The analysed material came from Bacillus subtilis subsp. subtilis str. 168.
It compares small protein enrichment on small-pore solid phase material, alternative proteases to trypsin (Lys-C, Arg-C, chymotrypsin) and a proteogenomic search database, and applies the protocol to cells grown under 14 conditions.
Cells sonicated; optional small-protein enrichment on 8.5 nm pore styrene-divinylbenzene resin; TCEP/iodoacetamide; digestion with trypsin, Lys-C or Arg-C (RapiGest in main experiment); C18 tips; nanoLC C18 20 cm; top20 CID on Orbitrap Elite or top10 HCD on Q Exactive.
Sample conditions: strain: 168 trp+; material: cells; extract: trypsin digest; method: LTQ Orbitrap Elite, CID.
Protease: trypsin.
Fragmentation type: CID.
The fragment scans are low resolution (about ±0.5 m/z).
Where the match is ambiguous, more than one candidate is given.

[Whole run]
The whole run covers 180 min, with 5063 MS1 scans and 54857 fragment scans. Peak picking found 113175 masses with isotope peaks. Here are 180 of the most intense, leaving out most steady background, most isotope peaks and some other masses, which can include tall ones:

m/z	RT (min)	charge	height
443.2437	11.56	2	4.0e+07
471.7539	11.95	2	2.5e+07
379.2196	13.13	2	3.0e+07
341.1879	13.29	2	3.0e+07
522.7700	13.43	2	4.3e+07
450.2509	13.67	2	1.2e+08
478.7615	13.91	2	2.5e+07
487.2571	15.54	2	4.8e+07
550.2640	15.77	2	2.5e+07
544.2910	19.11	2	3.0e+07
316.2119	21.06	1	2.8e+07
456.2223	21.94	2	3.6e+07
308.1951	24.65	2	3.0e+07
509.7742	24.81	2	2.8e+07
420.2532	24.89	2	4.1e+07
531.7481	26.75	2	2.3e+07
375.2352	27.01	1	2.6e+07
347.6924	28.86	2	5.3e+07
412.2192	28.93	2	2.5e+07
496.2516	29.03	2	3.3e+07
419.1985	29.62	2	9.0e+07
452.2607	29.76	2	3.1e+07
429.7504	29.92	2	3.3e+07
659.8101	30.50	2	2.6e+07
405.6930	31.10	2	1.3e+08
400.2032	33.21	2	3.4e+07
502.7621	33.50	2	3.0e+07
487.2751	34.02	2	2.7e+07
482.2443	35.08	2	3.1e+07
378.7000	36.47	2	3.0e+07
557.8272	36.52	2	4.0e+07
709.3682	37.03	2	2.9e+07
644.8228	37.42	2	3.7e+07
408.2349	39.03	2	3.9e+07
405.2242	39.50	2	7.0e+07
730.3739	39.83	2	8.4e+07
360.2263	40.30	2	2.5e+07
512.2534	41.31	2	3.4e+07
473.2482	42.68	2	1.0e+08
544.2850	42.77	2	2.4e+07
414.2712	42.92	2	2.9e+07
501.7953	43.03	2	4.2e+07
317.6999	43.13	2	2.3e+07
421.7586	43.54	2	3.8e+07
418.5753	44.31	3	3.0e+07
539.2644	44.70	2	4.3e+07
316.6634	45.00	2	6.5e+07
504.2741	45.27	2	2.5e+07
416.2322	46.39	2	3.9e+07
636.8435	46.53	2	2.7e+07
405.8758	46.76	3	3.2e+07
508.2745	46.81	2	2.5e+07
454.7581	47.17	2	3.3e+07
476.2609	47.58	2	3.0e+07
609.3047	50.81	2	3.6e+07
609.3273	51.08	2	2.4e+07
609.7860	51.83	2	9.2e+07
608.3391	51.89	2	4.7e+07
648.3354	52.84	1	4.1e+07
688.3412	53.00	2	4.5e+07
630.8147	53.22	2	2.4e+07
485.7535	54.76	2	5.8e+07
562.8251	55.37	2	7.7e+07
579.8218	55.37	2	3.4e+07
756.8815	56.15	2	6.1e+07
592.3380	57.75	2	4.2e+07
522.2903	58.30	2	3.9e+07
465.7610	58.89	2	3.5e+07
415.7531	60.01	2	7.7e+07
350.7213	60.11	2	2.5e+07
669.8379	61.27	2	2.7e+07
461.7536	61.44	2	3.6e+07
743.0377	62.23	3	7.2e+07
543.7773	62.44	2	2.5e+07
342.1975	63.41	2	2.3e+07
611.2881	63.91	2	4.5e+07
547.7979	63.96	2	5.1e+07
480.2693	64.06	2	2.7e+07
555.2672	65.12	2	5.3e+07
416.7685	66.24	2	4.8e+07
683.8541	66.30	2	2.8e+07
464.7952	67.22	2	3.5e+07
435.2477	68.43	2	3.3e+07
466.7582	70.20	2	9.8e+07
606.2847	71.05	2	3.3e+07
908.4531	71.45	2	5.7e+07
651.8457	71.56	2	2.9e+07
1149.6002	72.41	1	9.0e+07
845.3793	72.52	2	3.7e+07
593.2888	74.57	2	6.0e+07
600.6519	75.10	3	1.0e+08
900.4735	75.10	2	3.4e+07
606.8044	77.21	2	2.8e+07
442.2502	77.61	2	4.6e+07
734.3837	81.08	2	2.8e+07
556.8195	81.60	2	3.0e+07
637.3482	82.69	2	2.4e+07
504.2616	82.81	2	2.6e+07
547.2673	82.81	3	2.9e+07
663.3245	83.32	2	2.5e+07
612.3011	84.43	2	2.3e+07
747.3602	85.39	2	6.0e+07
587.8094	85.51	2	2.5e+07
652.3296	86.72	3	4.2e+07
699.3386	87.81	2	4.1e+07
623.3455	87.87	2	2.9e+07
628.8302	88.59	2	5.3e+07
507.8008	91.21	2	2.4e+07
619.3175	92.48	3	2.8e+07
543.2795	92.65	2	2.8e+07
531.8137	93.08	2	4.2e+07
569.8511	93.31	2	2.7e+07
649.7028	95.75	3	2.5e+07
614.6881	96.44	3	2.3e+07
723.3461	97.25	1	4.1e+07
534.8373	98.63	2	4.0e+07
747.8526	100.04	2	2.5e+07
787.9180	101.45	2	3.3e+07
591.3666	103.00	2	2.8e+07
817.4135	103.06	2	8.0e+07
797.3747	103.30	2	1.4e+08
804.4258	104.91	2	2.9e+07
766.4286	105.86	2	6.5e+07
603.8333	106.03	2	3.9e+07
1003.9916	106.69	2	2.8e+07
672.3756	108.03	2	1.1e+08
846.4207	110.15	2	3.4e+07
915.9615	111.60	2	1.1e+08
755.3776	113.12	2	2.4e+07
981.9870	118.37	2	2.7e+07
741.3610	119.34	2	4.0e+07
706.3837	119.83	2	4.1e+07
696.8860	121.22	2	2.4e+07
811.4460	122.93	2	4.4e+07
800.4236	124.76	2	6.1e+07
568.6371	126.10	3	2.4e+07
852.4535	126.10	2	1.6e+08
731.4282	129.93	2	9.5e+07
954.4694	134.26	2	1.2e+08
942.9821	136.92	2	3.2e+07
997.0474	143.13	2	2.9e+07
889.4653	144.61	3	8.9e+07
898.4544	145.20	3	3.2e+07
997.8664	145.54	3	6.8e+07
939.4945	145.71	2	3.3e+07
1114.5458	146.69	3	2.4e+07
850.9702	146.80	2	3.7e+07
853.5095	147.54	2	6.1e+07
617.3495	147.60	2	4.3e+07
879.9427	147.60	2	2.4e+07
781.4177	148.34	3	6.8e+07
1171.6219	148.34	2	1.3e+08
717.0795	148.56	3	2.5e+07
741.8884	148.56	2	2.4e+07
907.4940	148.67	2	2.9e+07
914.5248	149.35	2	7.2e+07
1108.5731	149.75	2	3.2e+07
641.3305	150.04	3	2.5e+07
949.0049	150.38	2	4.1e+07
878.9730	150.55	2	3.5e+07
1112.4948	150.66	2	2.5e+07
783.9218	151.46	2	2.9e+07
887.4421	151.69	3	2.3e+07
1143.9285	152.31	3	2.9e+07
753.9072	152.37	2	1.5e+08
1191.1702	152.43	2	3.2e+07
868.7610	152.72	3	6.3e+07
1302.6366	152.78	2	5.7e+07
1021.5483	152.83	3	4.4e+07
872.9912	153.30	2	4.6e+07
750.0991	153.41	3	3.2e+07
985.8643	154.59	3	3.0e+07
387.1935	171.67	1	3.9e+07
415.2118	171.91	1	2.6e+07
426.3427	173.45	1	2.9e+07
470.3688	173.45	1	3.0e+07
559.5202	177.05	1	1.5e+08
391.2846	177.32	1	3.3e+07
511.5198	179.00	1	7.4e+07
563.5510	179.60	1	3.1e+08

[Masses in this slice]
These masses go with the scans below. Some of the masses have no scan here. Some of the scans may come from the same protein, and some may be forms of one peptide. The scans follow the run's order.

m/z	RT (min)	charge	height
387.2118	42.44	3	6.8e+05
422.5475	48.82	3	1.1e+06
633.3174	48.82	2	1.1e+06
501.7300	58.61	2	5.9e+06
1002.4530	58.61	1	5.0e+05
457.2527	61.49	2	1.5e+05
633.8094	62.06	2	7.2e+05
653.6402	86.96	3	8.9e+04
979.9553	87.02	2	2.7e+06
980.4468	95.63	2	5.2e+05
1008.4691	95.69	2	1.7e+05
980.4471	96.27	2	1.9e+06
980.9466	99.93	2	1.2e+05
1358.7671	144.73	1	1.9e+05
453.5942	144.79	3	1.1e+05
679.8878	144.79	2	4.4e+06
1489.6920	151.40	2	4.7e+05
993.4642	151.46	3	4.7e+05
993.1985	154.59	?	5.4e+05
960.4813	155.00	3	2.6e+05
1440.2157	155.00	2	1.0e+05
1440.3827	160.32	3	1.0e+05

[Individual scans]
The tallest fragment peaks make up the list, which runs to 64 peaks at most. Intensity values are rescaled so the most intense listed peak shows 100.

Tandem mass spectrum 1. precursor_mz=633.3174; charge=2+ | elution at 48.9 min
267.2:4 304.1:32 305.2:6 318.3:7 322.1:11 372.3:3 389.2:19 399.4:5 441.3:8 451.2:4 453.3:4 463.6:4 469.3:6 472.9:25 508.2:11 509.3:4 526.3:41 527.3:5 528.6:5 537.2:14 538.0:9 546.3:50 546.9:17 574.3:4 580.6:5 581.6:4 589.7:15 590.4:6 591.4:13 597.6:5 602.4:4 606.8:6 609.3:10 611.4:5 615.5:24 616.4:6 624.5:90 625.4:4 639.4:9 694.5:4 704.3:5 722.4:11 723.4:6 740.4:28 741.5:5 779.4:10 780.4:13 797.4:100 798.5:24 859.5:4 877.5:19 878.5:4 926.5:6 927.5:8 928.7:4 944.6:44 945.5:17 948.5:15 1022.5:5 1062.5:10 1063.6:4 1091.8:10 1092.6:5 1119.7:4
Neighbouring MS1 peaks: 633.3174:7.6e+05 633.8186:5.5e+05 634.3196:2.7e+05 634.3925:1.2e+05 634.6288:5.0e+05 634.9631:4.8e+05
Fragment ions:
304.1,b_3-18
318.3,y_3
322.1,b_3
389.2,y_4
399.4,y_8^2
441.3,a_4
451.2,b_4-18
469.3,b_4
472.9,y_9^2
508.2,b_5-18
526.3,y_5 or b_5
546.3,y_10^2
609.3,b_6-18
624.5,parent-18^2
639.4,y_6
722.4,y_7-18 or b_7-18
740.4,y_7
741.5,y_7 13C
779.4,y_8-18
780.4,y_8-17
797.4,y_8
798.5,y_8 13C
859.5,b_8-18
877.5,b_8
878.5,b_8 13C
926.5,y_9-18
927.5,y_9-17
928.7,y_9-17 13C
944.6,y_9
945.5,y_9 13C
948.5,b_9
1062.5,b_10
1063.6,b_10 13C
Match: SSFFGTLHANGK
How sure: firm
Protein: Malonate-semialdehyde dehydrogenase (iolA, P42412)

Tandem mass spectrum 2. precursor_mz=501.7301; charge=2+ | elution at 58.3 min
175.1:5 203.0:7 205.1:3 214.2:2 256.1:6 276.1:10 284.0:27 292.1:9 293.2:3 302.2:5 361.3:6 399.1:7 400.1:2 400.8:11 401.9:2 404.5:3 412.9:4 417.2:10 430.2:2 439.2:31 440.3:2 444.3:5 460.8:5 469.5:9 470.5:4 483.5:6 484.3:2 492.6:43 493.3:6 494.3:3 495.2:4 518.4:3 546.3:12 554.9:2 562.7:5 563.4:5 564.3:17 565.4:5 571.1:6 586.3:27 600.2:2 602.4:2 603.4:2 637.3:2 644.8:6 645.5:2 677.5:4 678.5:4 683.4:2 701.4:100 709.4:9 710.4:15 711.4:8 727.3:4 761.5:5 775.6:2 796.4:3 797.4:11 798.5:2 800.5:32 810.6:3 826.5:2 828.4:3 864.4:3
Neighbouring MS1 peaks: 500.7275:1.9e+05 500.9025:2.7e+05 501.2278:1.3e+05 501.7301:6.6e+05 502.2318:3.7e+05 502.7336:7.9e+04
Fragment ions:
276.1,y_2
284.0,b_3-18
302.2,b_3
399.1,b_4-18
400.1,b_4-18 13C
400.8,y_6^2
417.2,b_4
439.2,y_3
440.3,y_3 13C
444.3,y_7^2
492.6,parent-18^2
546.3,b_5-18
564.3,b_5
565.4,b_5 13C
586.3,y_4
683.4,y_5-18
701.4,y_5
709.4,b_6-18
727.3,b_6
800.5,y_6
828.4,b_7
Match: DSVDFYTR
How sure: firm
Protein: Malonate-semialdehyde dehydrogenase (iolA, P42412)

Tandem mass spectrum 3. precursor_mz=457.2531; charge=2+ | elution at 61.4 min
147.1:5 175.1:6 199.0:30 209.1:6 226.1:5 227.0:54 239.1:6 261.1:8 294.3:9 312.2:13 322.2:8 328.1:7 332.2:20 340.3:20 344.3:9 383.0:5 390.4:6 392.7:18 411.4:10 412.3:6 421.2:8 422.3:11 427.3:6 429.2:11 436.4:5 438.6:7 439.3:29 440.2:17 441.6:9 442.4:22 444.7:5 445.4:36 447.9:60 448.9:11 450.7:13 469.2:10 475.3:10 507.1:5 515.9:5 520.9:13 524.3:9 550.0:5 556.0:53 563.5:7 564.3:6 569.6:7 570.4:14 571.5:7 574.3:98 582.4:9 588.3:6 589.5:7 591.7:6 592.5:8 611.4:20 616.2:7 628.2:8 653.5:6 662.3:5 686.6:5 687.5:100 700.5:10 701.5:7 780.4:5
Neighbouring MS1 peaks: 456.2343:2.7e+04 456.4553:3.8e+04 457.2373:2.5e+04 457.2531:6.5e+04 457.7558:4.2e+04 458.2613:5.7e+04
Fragment ions:
147.1,y_1
199.0,a_2
209.1,b_2-18
227.0,b_2
261.1,y_2
312.2,a_3
322.2,b_3-18
332.2,y_3
340.3,b_3
344.3,y_6^2
427.3,y_4-18
445.4,y_4
447.9,parent-18^2
469.2,b_4
574.3,y_5
582.4,b_5
653.5,b_6
687.5,y_6
Match: (+26)-EAIEIANK
How sure: tentative
Protein: Malonate-semialdehyde dehydrogenase (iolA, P42412), if the peptide is right

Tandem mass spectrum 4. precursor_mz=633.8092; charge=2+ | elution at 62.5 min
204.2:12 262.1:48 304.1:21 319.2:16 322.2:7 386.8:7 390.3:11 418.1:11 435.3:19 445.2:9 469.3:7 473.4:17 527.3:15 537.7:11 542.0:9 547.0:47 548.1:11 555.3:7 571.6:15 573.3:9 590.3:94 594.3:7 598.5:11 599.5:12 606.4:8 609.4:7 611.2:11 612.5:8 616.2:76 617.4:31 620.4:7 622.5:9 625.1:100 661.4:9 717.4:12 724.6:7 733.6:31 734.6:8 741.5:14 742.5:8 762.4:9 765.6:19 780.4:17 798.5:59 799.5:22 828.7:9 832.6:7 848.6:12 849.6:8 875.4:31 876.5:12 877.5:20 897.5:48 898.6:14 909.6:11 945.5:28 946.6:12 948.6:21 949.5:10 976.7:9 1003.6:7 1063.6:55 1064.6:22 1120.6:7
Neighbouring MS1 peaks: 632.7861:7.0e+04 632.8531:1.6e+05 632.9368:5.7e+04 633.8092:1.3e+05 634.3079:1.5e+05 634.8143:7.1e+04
Compared with scan 1, this peptide measures about 0.98 Da heavier. The peaks in common include scan 1's b_3, b_4, b_8 and b_9.
Fragment ions:
204.2,y_2
304.1,b_3-18
319.2,y_3
322.2,b_3
390.3,y_4
469.3,b_4
473.4,y_9^2
527.3,y_5
547.0,y_10^2
590.3,y_11^2
609.4,b_6-18
625.1,parent-18^2
724.6,y_7-17
741.5,y_7
742.5,y_7 13C
798.5,y_8
799.5,y_8 13C
877.5,b_8
945.5,y_9
946.6,y_9 13C
948.6,b_9
949.5,b_9 13C
1063.6,b_10
1064.6,b_10 13C
1120.6,b_11
Match: SSFFGTLHAN(deam)GK
How sure: firm
Protein: Malonate-semialdehyde dehydrogenase (iolA, P42412)

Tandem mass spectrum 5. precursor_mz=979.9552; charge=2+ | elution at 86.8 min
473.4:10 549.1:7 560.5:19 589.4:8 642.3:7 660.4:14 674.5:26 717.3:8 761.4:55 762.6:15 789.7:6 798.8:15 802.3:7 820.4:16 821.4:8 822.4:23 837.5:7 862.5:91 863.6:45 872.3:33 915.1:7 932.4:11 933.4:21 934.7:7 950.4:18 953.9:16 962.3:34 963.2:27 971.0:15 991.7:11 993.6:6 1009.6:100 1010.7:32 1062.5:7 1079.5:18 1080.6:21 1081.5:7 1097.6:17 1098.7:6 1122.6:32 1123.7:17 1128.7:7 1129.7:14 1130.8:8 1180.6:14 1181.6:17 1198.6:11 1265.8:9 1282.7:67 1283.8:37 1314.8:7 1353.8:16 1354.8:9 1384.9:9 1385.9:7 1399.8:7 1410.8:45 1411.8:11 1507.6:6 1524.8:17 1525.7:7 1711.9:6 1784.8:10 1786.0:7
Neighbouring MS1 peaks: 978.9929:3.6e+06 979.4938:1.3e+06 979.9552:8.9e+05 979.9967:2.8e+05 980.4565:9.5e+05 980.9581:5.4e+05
Fragment ions:
473.4,y_4
560.5,y_5
589.4,b_6-17
660.4,b_7-17
674.5,y_6
761.4,y_7
762.6,y_7 13C
798.8,y_15^2
820.4,b_8-17
821.4,b_8-17 13C
837.5,b_8
862.5,y_8
863.6,y_8 13C
872.3,y_16^2
932.4,b_9-18
933.4,b_9-17
950.4,b_9
971.0,parent-18^2
991.7,y_9-18
1009.6,y_9
1010.7,y_9 13C
1079.5,b_10-18
1080.6,b_10-17
1081.5,b_10-17 13C
1097.6,b_10
1098.7,b_10 13C
1122.6,y_10
1123.7,y_10 13C
1180.6,b_11-18
1181.6,b_11-17
1198.6,b_11
1265.8,y_11-17
1282.7,y_11
1283.8,y_11 13C
1353.8,y_12
1354.8,y_12 13C
1399.8,b_13
1410.8,y_13
1411.8,y_13 13C
1524.8,y_14
1525.7,y_14 13C
1784.8,b_17
1786.0,b_17 13C
Match: SEFANGAC(cam)LFTSNSNAIR
How sure: firm
Protein: Malonate-semialdehyde dehydrogenase (iolA, P42412)

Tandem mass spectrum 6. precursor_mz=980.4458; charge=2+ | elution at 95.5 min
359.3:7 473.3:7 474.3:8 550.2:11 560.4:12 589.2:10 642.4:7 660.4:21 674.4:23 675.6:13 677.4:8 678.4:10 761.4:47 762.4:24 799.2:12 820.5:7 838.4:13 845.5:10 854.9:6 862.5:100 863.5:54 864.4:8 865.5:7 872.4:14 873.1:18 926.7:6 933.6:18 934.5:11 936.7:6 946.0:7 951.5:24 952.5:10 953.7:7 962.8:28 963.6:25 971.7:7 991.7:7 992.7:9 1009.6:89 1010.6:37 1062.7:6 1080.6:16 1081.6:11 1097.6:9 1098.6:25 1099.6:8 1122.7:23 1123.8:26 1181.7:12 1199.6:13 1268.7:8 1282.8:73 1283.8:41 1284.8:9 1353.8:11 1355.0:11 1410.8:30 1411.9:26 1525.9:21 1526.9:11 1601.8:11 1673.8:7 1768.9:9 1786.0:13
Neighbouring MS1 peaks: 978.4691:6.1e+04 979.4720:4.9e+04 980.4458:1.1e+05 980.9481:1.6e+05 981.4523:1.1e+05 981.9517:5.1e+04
Compared with scan 5, this peptide measures about 0.98 Da heavier. The peaks in common include scan 5's y_8, y_9, y_10, y_11, y_12, y_13, y_15^2 and y_16^2.
Fragment ions:
359.3,y_3
473.3,y_4
560.4,y_5
589.2,b_6-18
660.4,b_7-18
674.4,y_6
675.6,y_6 13C
677.4,y_12^2
678.4,b_7
761.4,y_7
762.4,y_7 13C
799.2,y_15^2
820.5,b_8-18
838.4,b_8
845.5,y_8-17
862.5,y_8
863.5,y_8 13C
872.4,y_16^2
933.6,b_9-18
951.5,b_9
952.5,b_9 13C
971.7,parent-18^2
991.7,y_9-18
992.7,y_9-17
1009.6,y_9
1010.6,y_9 13C
1080.6,b_10-18
1081.6,b_10-18 13C
1098.6,b_10
1099.6,b_10 13C
1122.7,y_10
1199.6,b_11
1268.7,b_12-18
1282.8,y_11
1283.8,y_11 13C
1353.8,y_12
1355.0,y_12 13C
1410.8,y_13
1411.9,y_13 13C
1525.9,y_14
1526.9,y_14 13C
1601.8,b_15
1768.9,b_17-17
1786.0,b_17
Match: SEFAN(deam)GAC(cam)LFTSNSNAIR
How sure: firm
Protein: Malonate-semialdehyde dehydrogenase (iolA, P42412)

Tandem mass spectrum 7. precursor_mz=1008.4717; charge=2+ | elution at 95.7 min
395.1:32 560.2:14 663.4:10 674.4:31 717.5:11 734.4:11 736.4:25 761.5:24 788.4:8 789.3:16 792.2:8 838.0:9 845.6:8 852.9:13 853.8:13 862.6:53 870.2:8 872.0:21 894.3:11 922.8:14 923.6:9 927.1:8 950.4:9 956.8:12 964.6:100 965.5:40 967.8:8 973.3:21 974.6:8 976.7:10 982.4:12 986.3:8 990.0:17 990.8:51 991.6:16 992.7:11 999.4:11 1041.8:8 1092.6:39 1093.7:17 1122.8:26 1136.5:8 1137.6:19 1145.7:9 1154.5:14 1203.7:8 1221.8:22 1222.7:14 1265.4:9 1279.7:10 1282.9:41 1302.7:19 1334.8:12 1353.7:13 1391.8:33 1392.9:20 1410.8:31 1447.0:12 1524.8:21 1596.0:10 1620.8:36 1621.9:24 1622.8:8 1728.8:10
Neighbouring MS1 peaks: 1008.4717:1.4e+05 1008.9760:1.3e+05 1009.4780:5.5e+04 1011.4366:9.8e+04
Fragment ions:
663.4,b_6
674.4,y_6
717.5,b_7-17
734.4,b_7
761.5,y_7
845.6,y_8-17
862.6,y_8
872.0,y_16^2
999.4,parent-18^2
1122.8,y_10
1136.5,b_10-18
1137.6,b_10-17
1154.5,b_10
1282.9,y_11
1353.7,y_12
1410.8,y_13
1524.8,y_14
1596.0,y_15
1728.8,b_16
Match: (cam)-SEFANGAC(cam)LFTSNSNAIR
How sure: speculative
Could also be: SE(cam)FANGAC(cam)LFTSNSNAIR (speculative)
Same sequence; the site is what is uncertain.
Protein: Malonate-semialdehyde dehydrogenase (iolA, P42412), if the peptide is right

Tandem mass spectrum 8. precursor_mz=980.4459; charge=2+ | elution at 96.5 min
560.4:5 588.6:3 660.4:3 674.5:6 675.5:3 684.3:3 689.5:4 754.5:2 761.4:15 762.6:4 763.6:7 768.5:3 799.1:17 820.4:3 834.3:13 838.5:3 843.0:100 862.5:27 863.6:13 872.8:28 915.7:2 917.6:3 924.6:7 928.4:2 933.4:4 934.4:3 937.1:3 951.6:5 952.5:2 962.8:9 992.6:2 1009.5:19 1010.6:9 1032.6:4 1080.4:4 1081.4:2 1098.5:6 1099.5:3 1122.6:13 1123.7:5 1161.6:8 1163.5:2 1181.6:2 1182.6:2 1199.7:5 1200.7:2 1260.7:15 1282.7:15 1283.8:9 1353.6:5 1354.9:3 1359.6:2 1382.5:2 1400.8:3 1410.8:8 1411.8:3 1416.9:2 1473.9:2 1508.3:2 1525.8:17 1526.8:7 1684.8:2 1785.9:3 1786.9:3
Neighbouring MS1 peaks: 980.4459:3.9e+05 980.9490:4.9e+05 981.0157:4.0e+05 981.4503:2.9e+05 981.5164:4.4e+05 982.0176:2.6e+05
Same precursor as scan 6. The peaks in common include scan 6's y_8, y_9, y_10, y_11, y_13, y_14, y_15^2 and y_16^2.
Fragment ions:
560.4,y_5
660.4,b_7-18
674.5,y_6
675.5,y_6 13C
761.4,y_7
762.6,y_7 13C
799.1,y_15^2
820.4,b_8-18
838.5,b_8
862.5,y_8
863.6,y_8 13C
872.8,y_16^2
933.4,b_9-18
937.1,y_17^2
951.6,b_9
952.5,b_9 13C
1009.5,y_9
1010.6,y_9 13C
1080.4,b_10-18
1098.5,b_10
1099.5,b_10 13C
1122.6,y_10
1123.7,y_10 13C
1181.6,b_11-18
1282.7,y_11
1283.8,y_11 13C
1400.8,b_13
1410.8,y_13
1411.8,y_13 13C
1525.8,y_14
1526.8,y_14 13C
1785.9,b_17
1786.9,b_17 13C
Match: SEFAN(deam)GAC(cam)LFTSNSNAIR
How sure: good
Protein: Malonate-semialdehyde dehydrogenase (iolA, P42412)

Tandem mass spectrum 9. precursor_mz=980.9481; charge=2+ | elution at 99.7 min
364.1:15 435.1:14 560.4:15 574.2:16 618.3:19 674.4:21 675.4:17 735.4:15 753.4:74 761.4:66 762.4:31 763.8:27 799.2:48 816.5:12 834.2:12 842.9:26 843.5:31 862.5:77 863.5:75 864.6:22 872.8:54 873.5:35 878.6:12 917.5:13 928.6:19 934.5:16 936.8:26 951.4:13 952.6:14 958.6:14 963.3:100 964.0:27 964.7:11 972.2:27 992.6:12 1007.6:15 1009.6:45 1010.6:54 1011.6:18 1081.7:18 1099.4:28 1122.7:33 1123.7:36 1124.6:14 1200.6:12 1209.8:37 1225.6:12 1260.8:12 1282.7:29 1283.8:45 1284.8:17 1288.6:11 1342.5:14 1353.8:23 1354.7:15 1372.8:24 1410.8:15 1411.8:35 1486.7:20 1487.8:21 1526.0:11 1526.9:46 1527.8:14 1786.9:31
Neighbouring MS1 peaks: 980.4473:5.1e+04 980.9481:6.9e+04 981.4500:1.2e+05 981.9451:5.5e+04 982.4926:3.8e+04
Fragment ions:
364.1,b_3
435.1,b_4
560.4,y_5
674.4,y_6
761.4,y_7
762.4,y_7 13C
799.2,y_15^2
862.5,y_8
872.8,y_16^2
934.5,b_9-17
951.4,b_9
992.6,y_9-17
1009.6,y_9
1122.7,y_10
1282.7,y_11
1353.8,y_12
1354.7,y_12 13C
1410.8,y_13
1487.8,b_14
Match: SEFAN(deam)GAC(cam)LFTSNSNAIR isolated at M+1
How sure: good
Protein: Malonate-semialdehyde dehydrogenase (iolA, P42412)

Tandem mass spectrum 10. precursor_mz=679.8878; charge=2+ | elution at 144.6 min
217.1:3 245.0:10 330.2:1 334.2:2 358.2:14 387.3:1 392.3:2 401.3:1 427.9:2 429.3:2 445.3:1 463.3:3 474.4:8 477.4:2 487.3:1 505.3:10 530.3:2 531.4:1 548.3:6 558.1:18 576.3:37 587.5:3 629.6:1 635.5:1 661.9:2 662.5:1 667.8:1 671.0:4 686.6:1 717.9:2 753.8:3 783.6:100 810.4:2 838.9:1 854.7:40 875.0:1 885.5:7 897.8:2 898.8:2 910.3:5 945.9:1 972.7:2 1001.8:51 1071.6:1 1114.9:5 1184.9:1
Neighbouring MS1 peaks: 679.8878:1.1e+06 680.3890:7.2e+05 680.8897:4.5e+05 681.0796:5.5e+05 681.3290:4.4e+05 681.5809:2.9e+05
Fragment ions:
217.1,a_2
245.0,b_2
358.2,b_3
387.3,y_3
392.3,y_7^2
427.9,y_8^2
474.4,y_4
487.3,b_4-18
505.3,b_4
548.3,a_5
558.1,y_10^2
576.3,b_5
587.5,y_5
671.0,parent-18^2
783.6,y_7
854.7,y_8
885.5,b_8
972.7,b_9
1001.8,y_9
1071.6,b_10
1114.9,y_10
Match: DEIFAPVLSVIR
How sure: firm
Protein: Malonate-semialdehyde dehydrogenase (iolA, P42412)

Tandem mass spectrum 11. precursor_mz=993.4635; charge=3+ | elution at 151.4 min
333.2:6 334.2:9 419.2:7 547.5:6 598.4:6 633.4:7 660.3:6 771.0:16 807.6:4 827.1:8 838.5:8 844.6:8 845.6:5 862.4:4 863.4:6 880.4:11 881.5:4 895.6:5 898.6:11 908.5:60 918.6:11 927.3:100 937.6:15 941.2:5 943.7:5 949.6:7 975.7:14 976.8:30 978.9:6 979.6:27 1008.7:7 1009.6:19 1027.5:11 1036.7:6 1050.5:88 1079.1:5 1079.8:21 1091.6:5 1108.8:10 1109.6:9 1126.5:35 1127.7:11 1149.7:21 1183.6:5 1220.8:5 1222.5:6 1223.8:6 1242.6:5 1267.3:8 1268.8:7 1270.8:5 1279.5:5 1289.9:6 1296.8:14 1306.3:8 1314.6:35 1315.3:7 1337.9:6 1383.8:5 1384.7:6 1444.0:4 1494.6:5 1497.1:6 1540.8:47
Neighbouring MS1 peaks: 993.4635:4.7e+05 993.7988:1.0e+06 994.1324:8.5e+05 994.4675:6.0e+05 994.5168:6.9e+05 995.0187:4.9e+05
Fragment ions:
333.2,y_2
547.5,y_4
660.3,b_6
807.6,y_6
862.4,b_8-18
863.4,b_8-17
880.4,b_8
881.5,b_8 13C
898.6,y_15^2
908.5,y_7
927.3,y_16^2
976.8,y_17^2
1009.6,y_8
1027.5,b_9
1050.5,y_18^2
1091.6,y_9-17
1108.8,y_9
1126.5,b_10
1127.7,b_10 13C
1183.6,b_11
1267.3,b_23^2
1314.6,b_24-18^2
1494.6,b_14
Match: ENVSDDGYFVGPTIFDNVTTEMTIWK
How sure: firm
Protein: Malonate-semialdehyde dehydrogenase (iolA, P42412)

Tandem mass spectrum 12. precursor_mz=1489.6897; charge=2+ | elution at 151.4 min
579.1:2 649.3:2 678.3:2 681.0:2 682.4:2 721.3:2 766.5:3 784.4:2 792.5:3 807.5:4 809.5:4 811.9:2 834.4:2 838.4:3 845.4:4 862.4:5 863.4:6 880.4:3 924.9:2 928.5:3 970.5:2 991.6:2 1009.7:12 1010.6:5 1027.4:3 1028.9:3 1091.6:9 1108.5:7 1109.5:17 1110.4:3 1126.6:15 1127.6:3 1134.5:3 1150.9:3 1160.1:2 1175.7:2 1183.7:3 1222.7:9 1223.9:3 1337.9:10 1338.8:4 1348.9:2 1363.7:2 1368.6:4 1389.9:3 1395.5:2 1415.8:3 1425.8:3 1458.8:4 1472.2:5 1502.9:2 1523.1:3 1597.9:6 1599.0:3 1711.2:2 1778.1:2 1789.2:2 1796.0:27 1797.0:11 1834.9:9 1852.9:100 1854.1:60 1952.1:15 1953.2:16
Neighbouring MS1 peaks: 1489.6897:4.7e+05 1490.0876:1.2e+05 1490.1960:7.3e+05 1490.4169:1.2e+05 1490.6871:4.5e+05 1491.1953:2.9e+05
The same neutral mass as scan 11, at another charge and at about the same time. Shared peaks include scan 11's b_8, b_9, b_10, b_11, y_6 and y_8.
Fragment ions:
678.3,y_5
807.5,y_6
862.4,b_8-18
863.4,b_8-17
880.4,b_8
991.6,y_8-18
1009.7,y_8
1027.4,b_9
1091.6,y_9-17
1109.5,b_10-17
1110.4,b_10-17 13C
1126.6,b_10
1127.6,b_10 13C
1183.7,b_11
1222.7,y_10
1337.9,y_11
1338.8,y_11 13C
1363.7,b_13-18
1597.9,y_13
1599.0,y_13 13C
1778.1,y_15-18
1796.0,y_15
1797.0,y_15 13C
1834.9,y_16-18
1852.9,y_16
1854.1,y_16 13C
1952.1,y_17
1953.2,y_17 13C
Match: ENVSDDGYFVGPTIFDNVTTEMTIWK
How sure: firm
Protein: Malonate-semialdehyde dehydrogenase (iolA, P42412)

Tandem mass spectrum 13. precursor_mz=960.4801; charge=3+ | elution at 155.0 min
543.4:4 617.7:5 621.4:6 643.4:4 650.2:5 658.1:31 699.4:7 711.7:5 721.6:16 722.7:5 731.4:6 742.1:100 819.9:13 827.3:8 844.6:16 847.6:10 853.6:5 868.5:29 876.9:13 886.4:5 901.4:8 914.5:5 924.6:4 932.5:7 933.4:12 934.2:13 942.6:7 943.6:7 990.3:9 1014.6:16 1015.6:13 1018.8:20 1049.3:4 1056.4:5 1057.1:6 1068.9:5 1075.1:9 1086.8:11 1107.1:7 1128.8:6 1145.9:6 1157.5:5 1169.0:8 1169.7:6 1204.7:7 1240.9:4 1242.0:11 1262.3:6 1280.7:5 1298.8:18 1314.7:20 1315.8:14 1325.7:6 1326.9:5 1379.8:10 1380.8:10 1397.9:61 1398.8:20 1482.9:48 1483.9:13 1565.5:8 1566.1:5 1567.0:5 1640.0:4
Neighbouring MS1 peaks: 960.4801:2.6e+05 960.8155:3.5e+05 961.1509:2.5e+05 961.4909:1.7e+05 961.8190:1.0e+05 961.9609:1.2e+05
Fragment ions:
543.4,b_5
650.2,b_13^2
658.1,y_11^2
721.6,y_6
722.7,y_6 13C
731.4,b_7
742.1,y_13^2
819.9,y_15^2
844.6,b_8
868.5,y_7
876.9,y_16^2
901.4,b_9
933.4,b_19^2 or y_17^2
990.3,y_18^2
1014.6,b_10
1018.8,y_19^2
1075.1,y_20^2
1086.8,y_9
1169.0,y_22^2
1204.7,y_23^2
1242.0,b_12
1262.3,y_24^2
1280.7,b_13-18
1298.8,b_13
1314.7,y_11
1315.8,y_11 13C
1379.8,b_14-18
1380.8,b_14-18 13C
1397.9,b_14
1398.8,b_14 13C
1482.9,y_13
1483.9,y_13 13C
1566.1,b_16
1567.0,b_16 13C
Match: ENIDAGMLGINLGVPAPMAFFPFSGWK
How sure: firm
Protein: Malonate-semialdehyde dehydrogenase (iolA, P42412)

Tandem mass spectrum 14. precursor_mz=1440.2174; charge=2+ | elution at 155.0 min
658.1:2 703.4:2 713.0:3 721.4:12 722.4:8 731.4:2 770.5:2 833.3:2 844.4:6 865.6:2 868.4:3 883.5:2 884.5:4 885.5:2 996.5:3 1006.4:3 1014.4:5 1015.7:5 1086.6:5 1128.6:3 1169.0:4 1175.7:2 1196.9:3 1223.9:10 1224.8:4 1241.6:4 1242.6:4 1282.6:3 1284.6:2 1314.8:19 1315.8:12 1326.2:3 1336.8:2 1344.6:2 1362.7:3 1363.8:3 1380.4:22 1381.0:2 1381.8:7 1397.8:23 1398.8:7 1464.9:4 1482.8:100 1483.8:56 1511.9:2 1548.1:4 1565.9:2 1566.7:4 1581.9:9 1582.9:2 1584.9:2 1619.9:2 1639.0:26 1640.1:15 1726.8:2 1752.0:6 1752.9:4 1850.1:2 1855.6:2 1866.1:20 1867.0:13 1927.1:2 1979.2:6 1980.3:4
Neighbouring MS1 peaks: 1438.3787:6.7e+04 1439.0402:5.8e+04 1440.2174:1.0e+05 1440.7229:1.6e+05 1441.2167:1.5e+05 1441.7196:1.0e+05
The same neutral mass as scan 13, in a different charge state and at about the same time. Shared peaks include that scan's b_10, b_12, b_14, b_16, y_6, y_9, y_11 and y_13.
Fragment ions:
721.4,y_6
731.4,b_7
844.4,b_8
883.5,b_9-18
884.5,b_9-17
885.5,b_9-17 13C
996.5,b_10-18
1014.4,b_10
1015.7,y_8
1086.6,y_9
1128.6,b_11
1241.6,b_12
1242.6,b_12 13C
1314.8,y_11
1315.8,y_11 13C
1397.8,b_14
1398.8,b_14 13C
1464.9,y_13-18
1482.8,y_13
1483.8,y_13 13C
1565.9,b_16
1581.9,y_14
1582.9,y_14 13C
1639.0,y_15
1640.1,y_15 13C
1752.0,y_16
1752.9,y_16 13C
1866.1,y_17
1867.0,y_17 13C
1979.2,y_18
1980.3,y_18 13C
Match: ENIDAGMLGINLGVPAPMAFFPFSGWK
How sure: firm
Protein: Malonate-semialdehyde dehydrogenase (iolA, P42412)

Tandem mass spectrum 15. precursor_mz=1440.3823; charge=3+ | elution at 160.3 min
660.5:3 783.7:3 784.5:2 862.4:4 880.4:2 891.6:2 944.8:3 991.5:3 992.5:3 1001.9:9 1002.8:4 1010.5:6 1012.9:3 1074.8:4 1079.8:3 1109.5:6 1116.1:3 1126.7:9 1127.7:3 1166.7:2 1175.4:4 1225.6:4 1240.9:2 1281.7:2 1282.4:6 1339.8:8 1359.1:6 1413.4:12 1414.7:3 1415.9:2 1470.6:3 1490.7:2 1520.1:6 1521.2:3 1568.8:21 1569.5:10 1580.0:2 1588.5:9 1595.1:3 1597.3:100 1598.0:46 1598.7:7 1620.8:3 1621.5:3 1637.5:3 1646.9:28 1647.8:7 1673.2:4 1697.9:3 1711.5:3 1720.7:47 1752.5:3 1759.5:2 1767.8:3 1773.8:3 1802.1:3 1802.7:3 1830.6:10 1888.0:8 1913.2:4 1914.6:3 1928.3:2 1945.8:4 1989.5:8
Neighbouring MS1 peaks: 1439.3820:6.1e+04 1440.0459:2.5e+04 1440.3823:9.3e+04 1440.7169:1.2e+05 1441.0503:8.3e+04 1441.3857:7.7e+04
Compared with scan 11, the neutral mass is about 1340.76 Da heavier. Shared peaks include that scan's b_6, b_8 and b_10. Shifted by that mass, divided by the ion's charge: that scan's y_15^2 to 1568.8 (y_27^2 here), y_16^2 to 1597.3 (y_28^2 here), y_17^2 to 1646.9 (y_29^2 here), y_18^2 to 1720.7 (y_30^2 here).
Fragment ions:
660.5,b_6
783.7,y_7
880.4,b_8
1001.9,y_9
1002.8,y_9 13C
1126.7,b_10
1127.7,b_10 13C
1175.4,y_20^2
1282.4,y_22^2
1339.8,y_23^2
1359.1,y_12
1413.4,y_24^2
1568.8,y_27^2
1588.5,y_28-18^2
1597.3,y_28^2
1646.9,y_29^2
1673.2,y_14
1720.7,y_30^2
1802.1,y_31^2
1830.6,y_32^2
1888.0,y_33^2
1945.8,y_34^2
Match: ENVSDDGYFVGPTIFDN(deam)VTTEMTIWKDEIFAPVLSVIR
How sure: tentative
Protein: Malonate-semialdehyde dehydrogenase (iolA, P42412), if the peptide is right

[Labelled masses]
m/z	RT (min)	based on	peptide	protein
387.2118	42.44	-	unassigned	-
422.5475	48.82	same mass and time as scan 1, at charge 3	SSFFGTLHANGK	iolA
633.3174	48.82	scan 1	SSFFGTLHANGK	iolA
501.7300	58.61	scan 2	DSVDFYTR	iolA
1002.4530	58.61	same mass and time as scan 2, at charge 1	DSVDFYTR	iolA
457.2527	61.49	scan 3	(+26)-EAIEIANK (uncertain)	iolA, if the peptide is right
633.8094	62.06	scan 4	SSFFGTLHAN(deam)GK	iolA
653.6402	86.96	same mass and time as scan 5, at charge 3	SEFANGAC(cam)LFTSNSNAIR	iolA
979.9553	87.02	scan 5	SEFANGAC(cam)LFTSNSNAIR	iolA
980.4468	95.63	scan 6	SEFAN(deam)GAC(cam)LFTSNSNAIR	iolA
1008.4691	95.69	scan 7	(cam)-SEFANGAC(cam)LFTSNSNAIR (only a guess)	iolA, if the peptide is right
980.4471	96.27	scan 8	SEFAN(deam)GAC(cam)LFTSNSNAIR	iolA
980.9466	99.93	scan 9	SEFAN(deam)GAC(cam)LFTSNSNAIR isolated at M+1	iolA
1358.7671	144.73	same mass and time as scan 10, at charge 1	DEIFAPVLSVIR	iolA
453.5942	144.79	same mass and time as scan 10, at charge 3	DEIFAPVLSVIR	iolA
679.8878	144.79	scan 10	DEIFAPVLSVIR	iolA
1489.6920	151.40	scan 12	ENVSDDGYFVGPTIFDNVTTEMTIWK	iolA
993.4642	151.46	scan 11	ENVSDDGYFVGPTIFDNVTTEMTIWK	iolA
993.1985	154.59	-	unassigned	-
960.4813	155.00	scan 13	ENIDAGMLGINLGVPAPMAFFPFSGWK	iolA
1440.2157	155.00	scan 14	ENIDAGMLGINLGVPAPMAFFPFSGWK	iolA
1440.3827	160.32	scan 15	ENVSDDGYFVGPTIFDN(deam)VTTEMTIWKDEIFAPVLSVIR (uncertain)	iolA, if the peptide is right

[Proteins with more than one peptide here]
- Scans 1, 2, 4, 5, 6, 8, 9, 10, 11, 12, 13 and 14: 6 peptides of Malonate-semialdehyde dehydrogenase (iolA, P42412). These scans cover residues 355-392, 406-423 and 427-473 of its 487 residues. Scans 3, 7 and 15 may belong here too.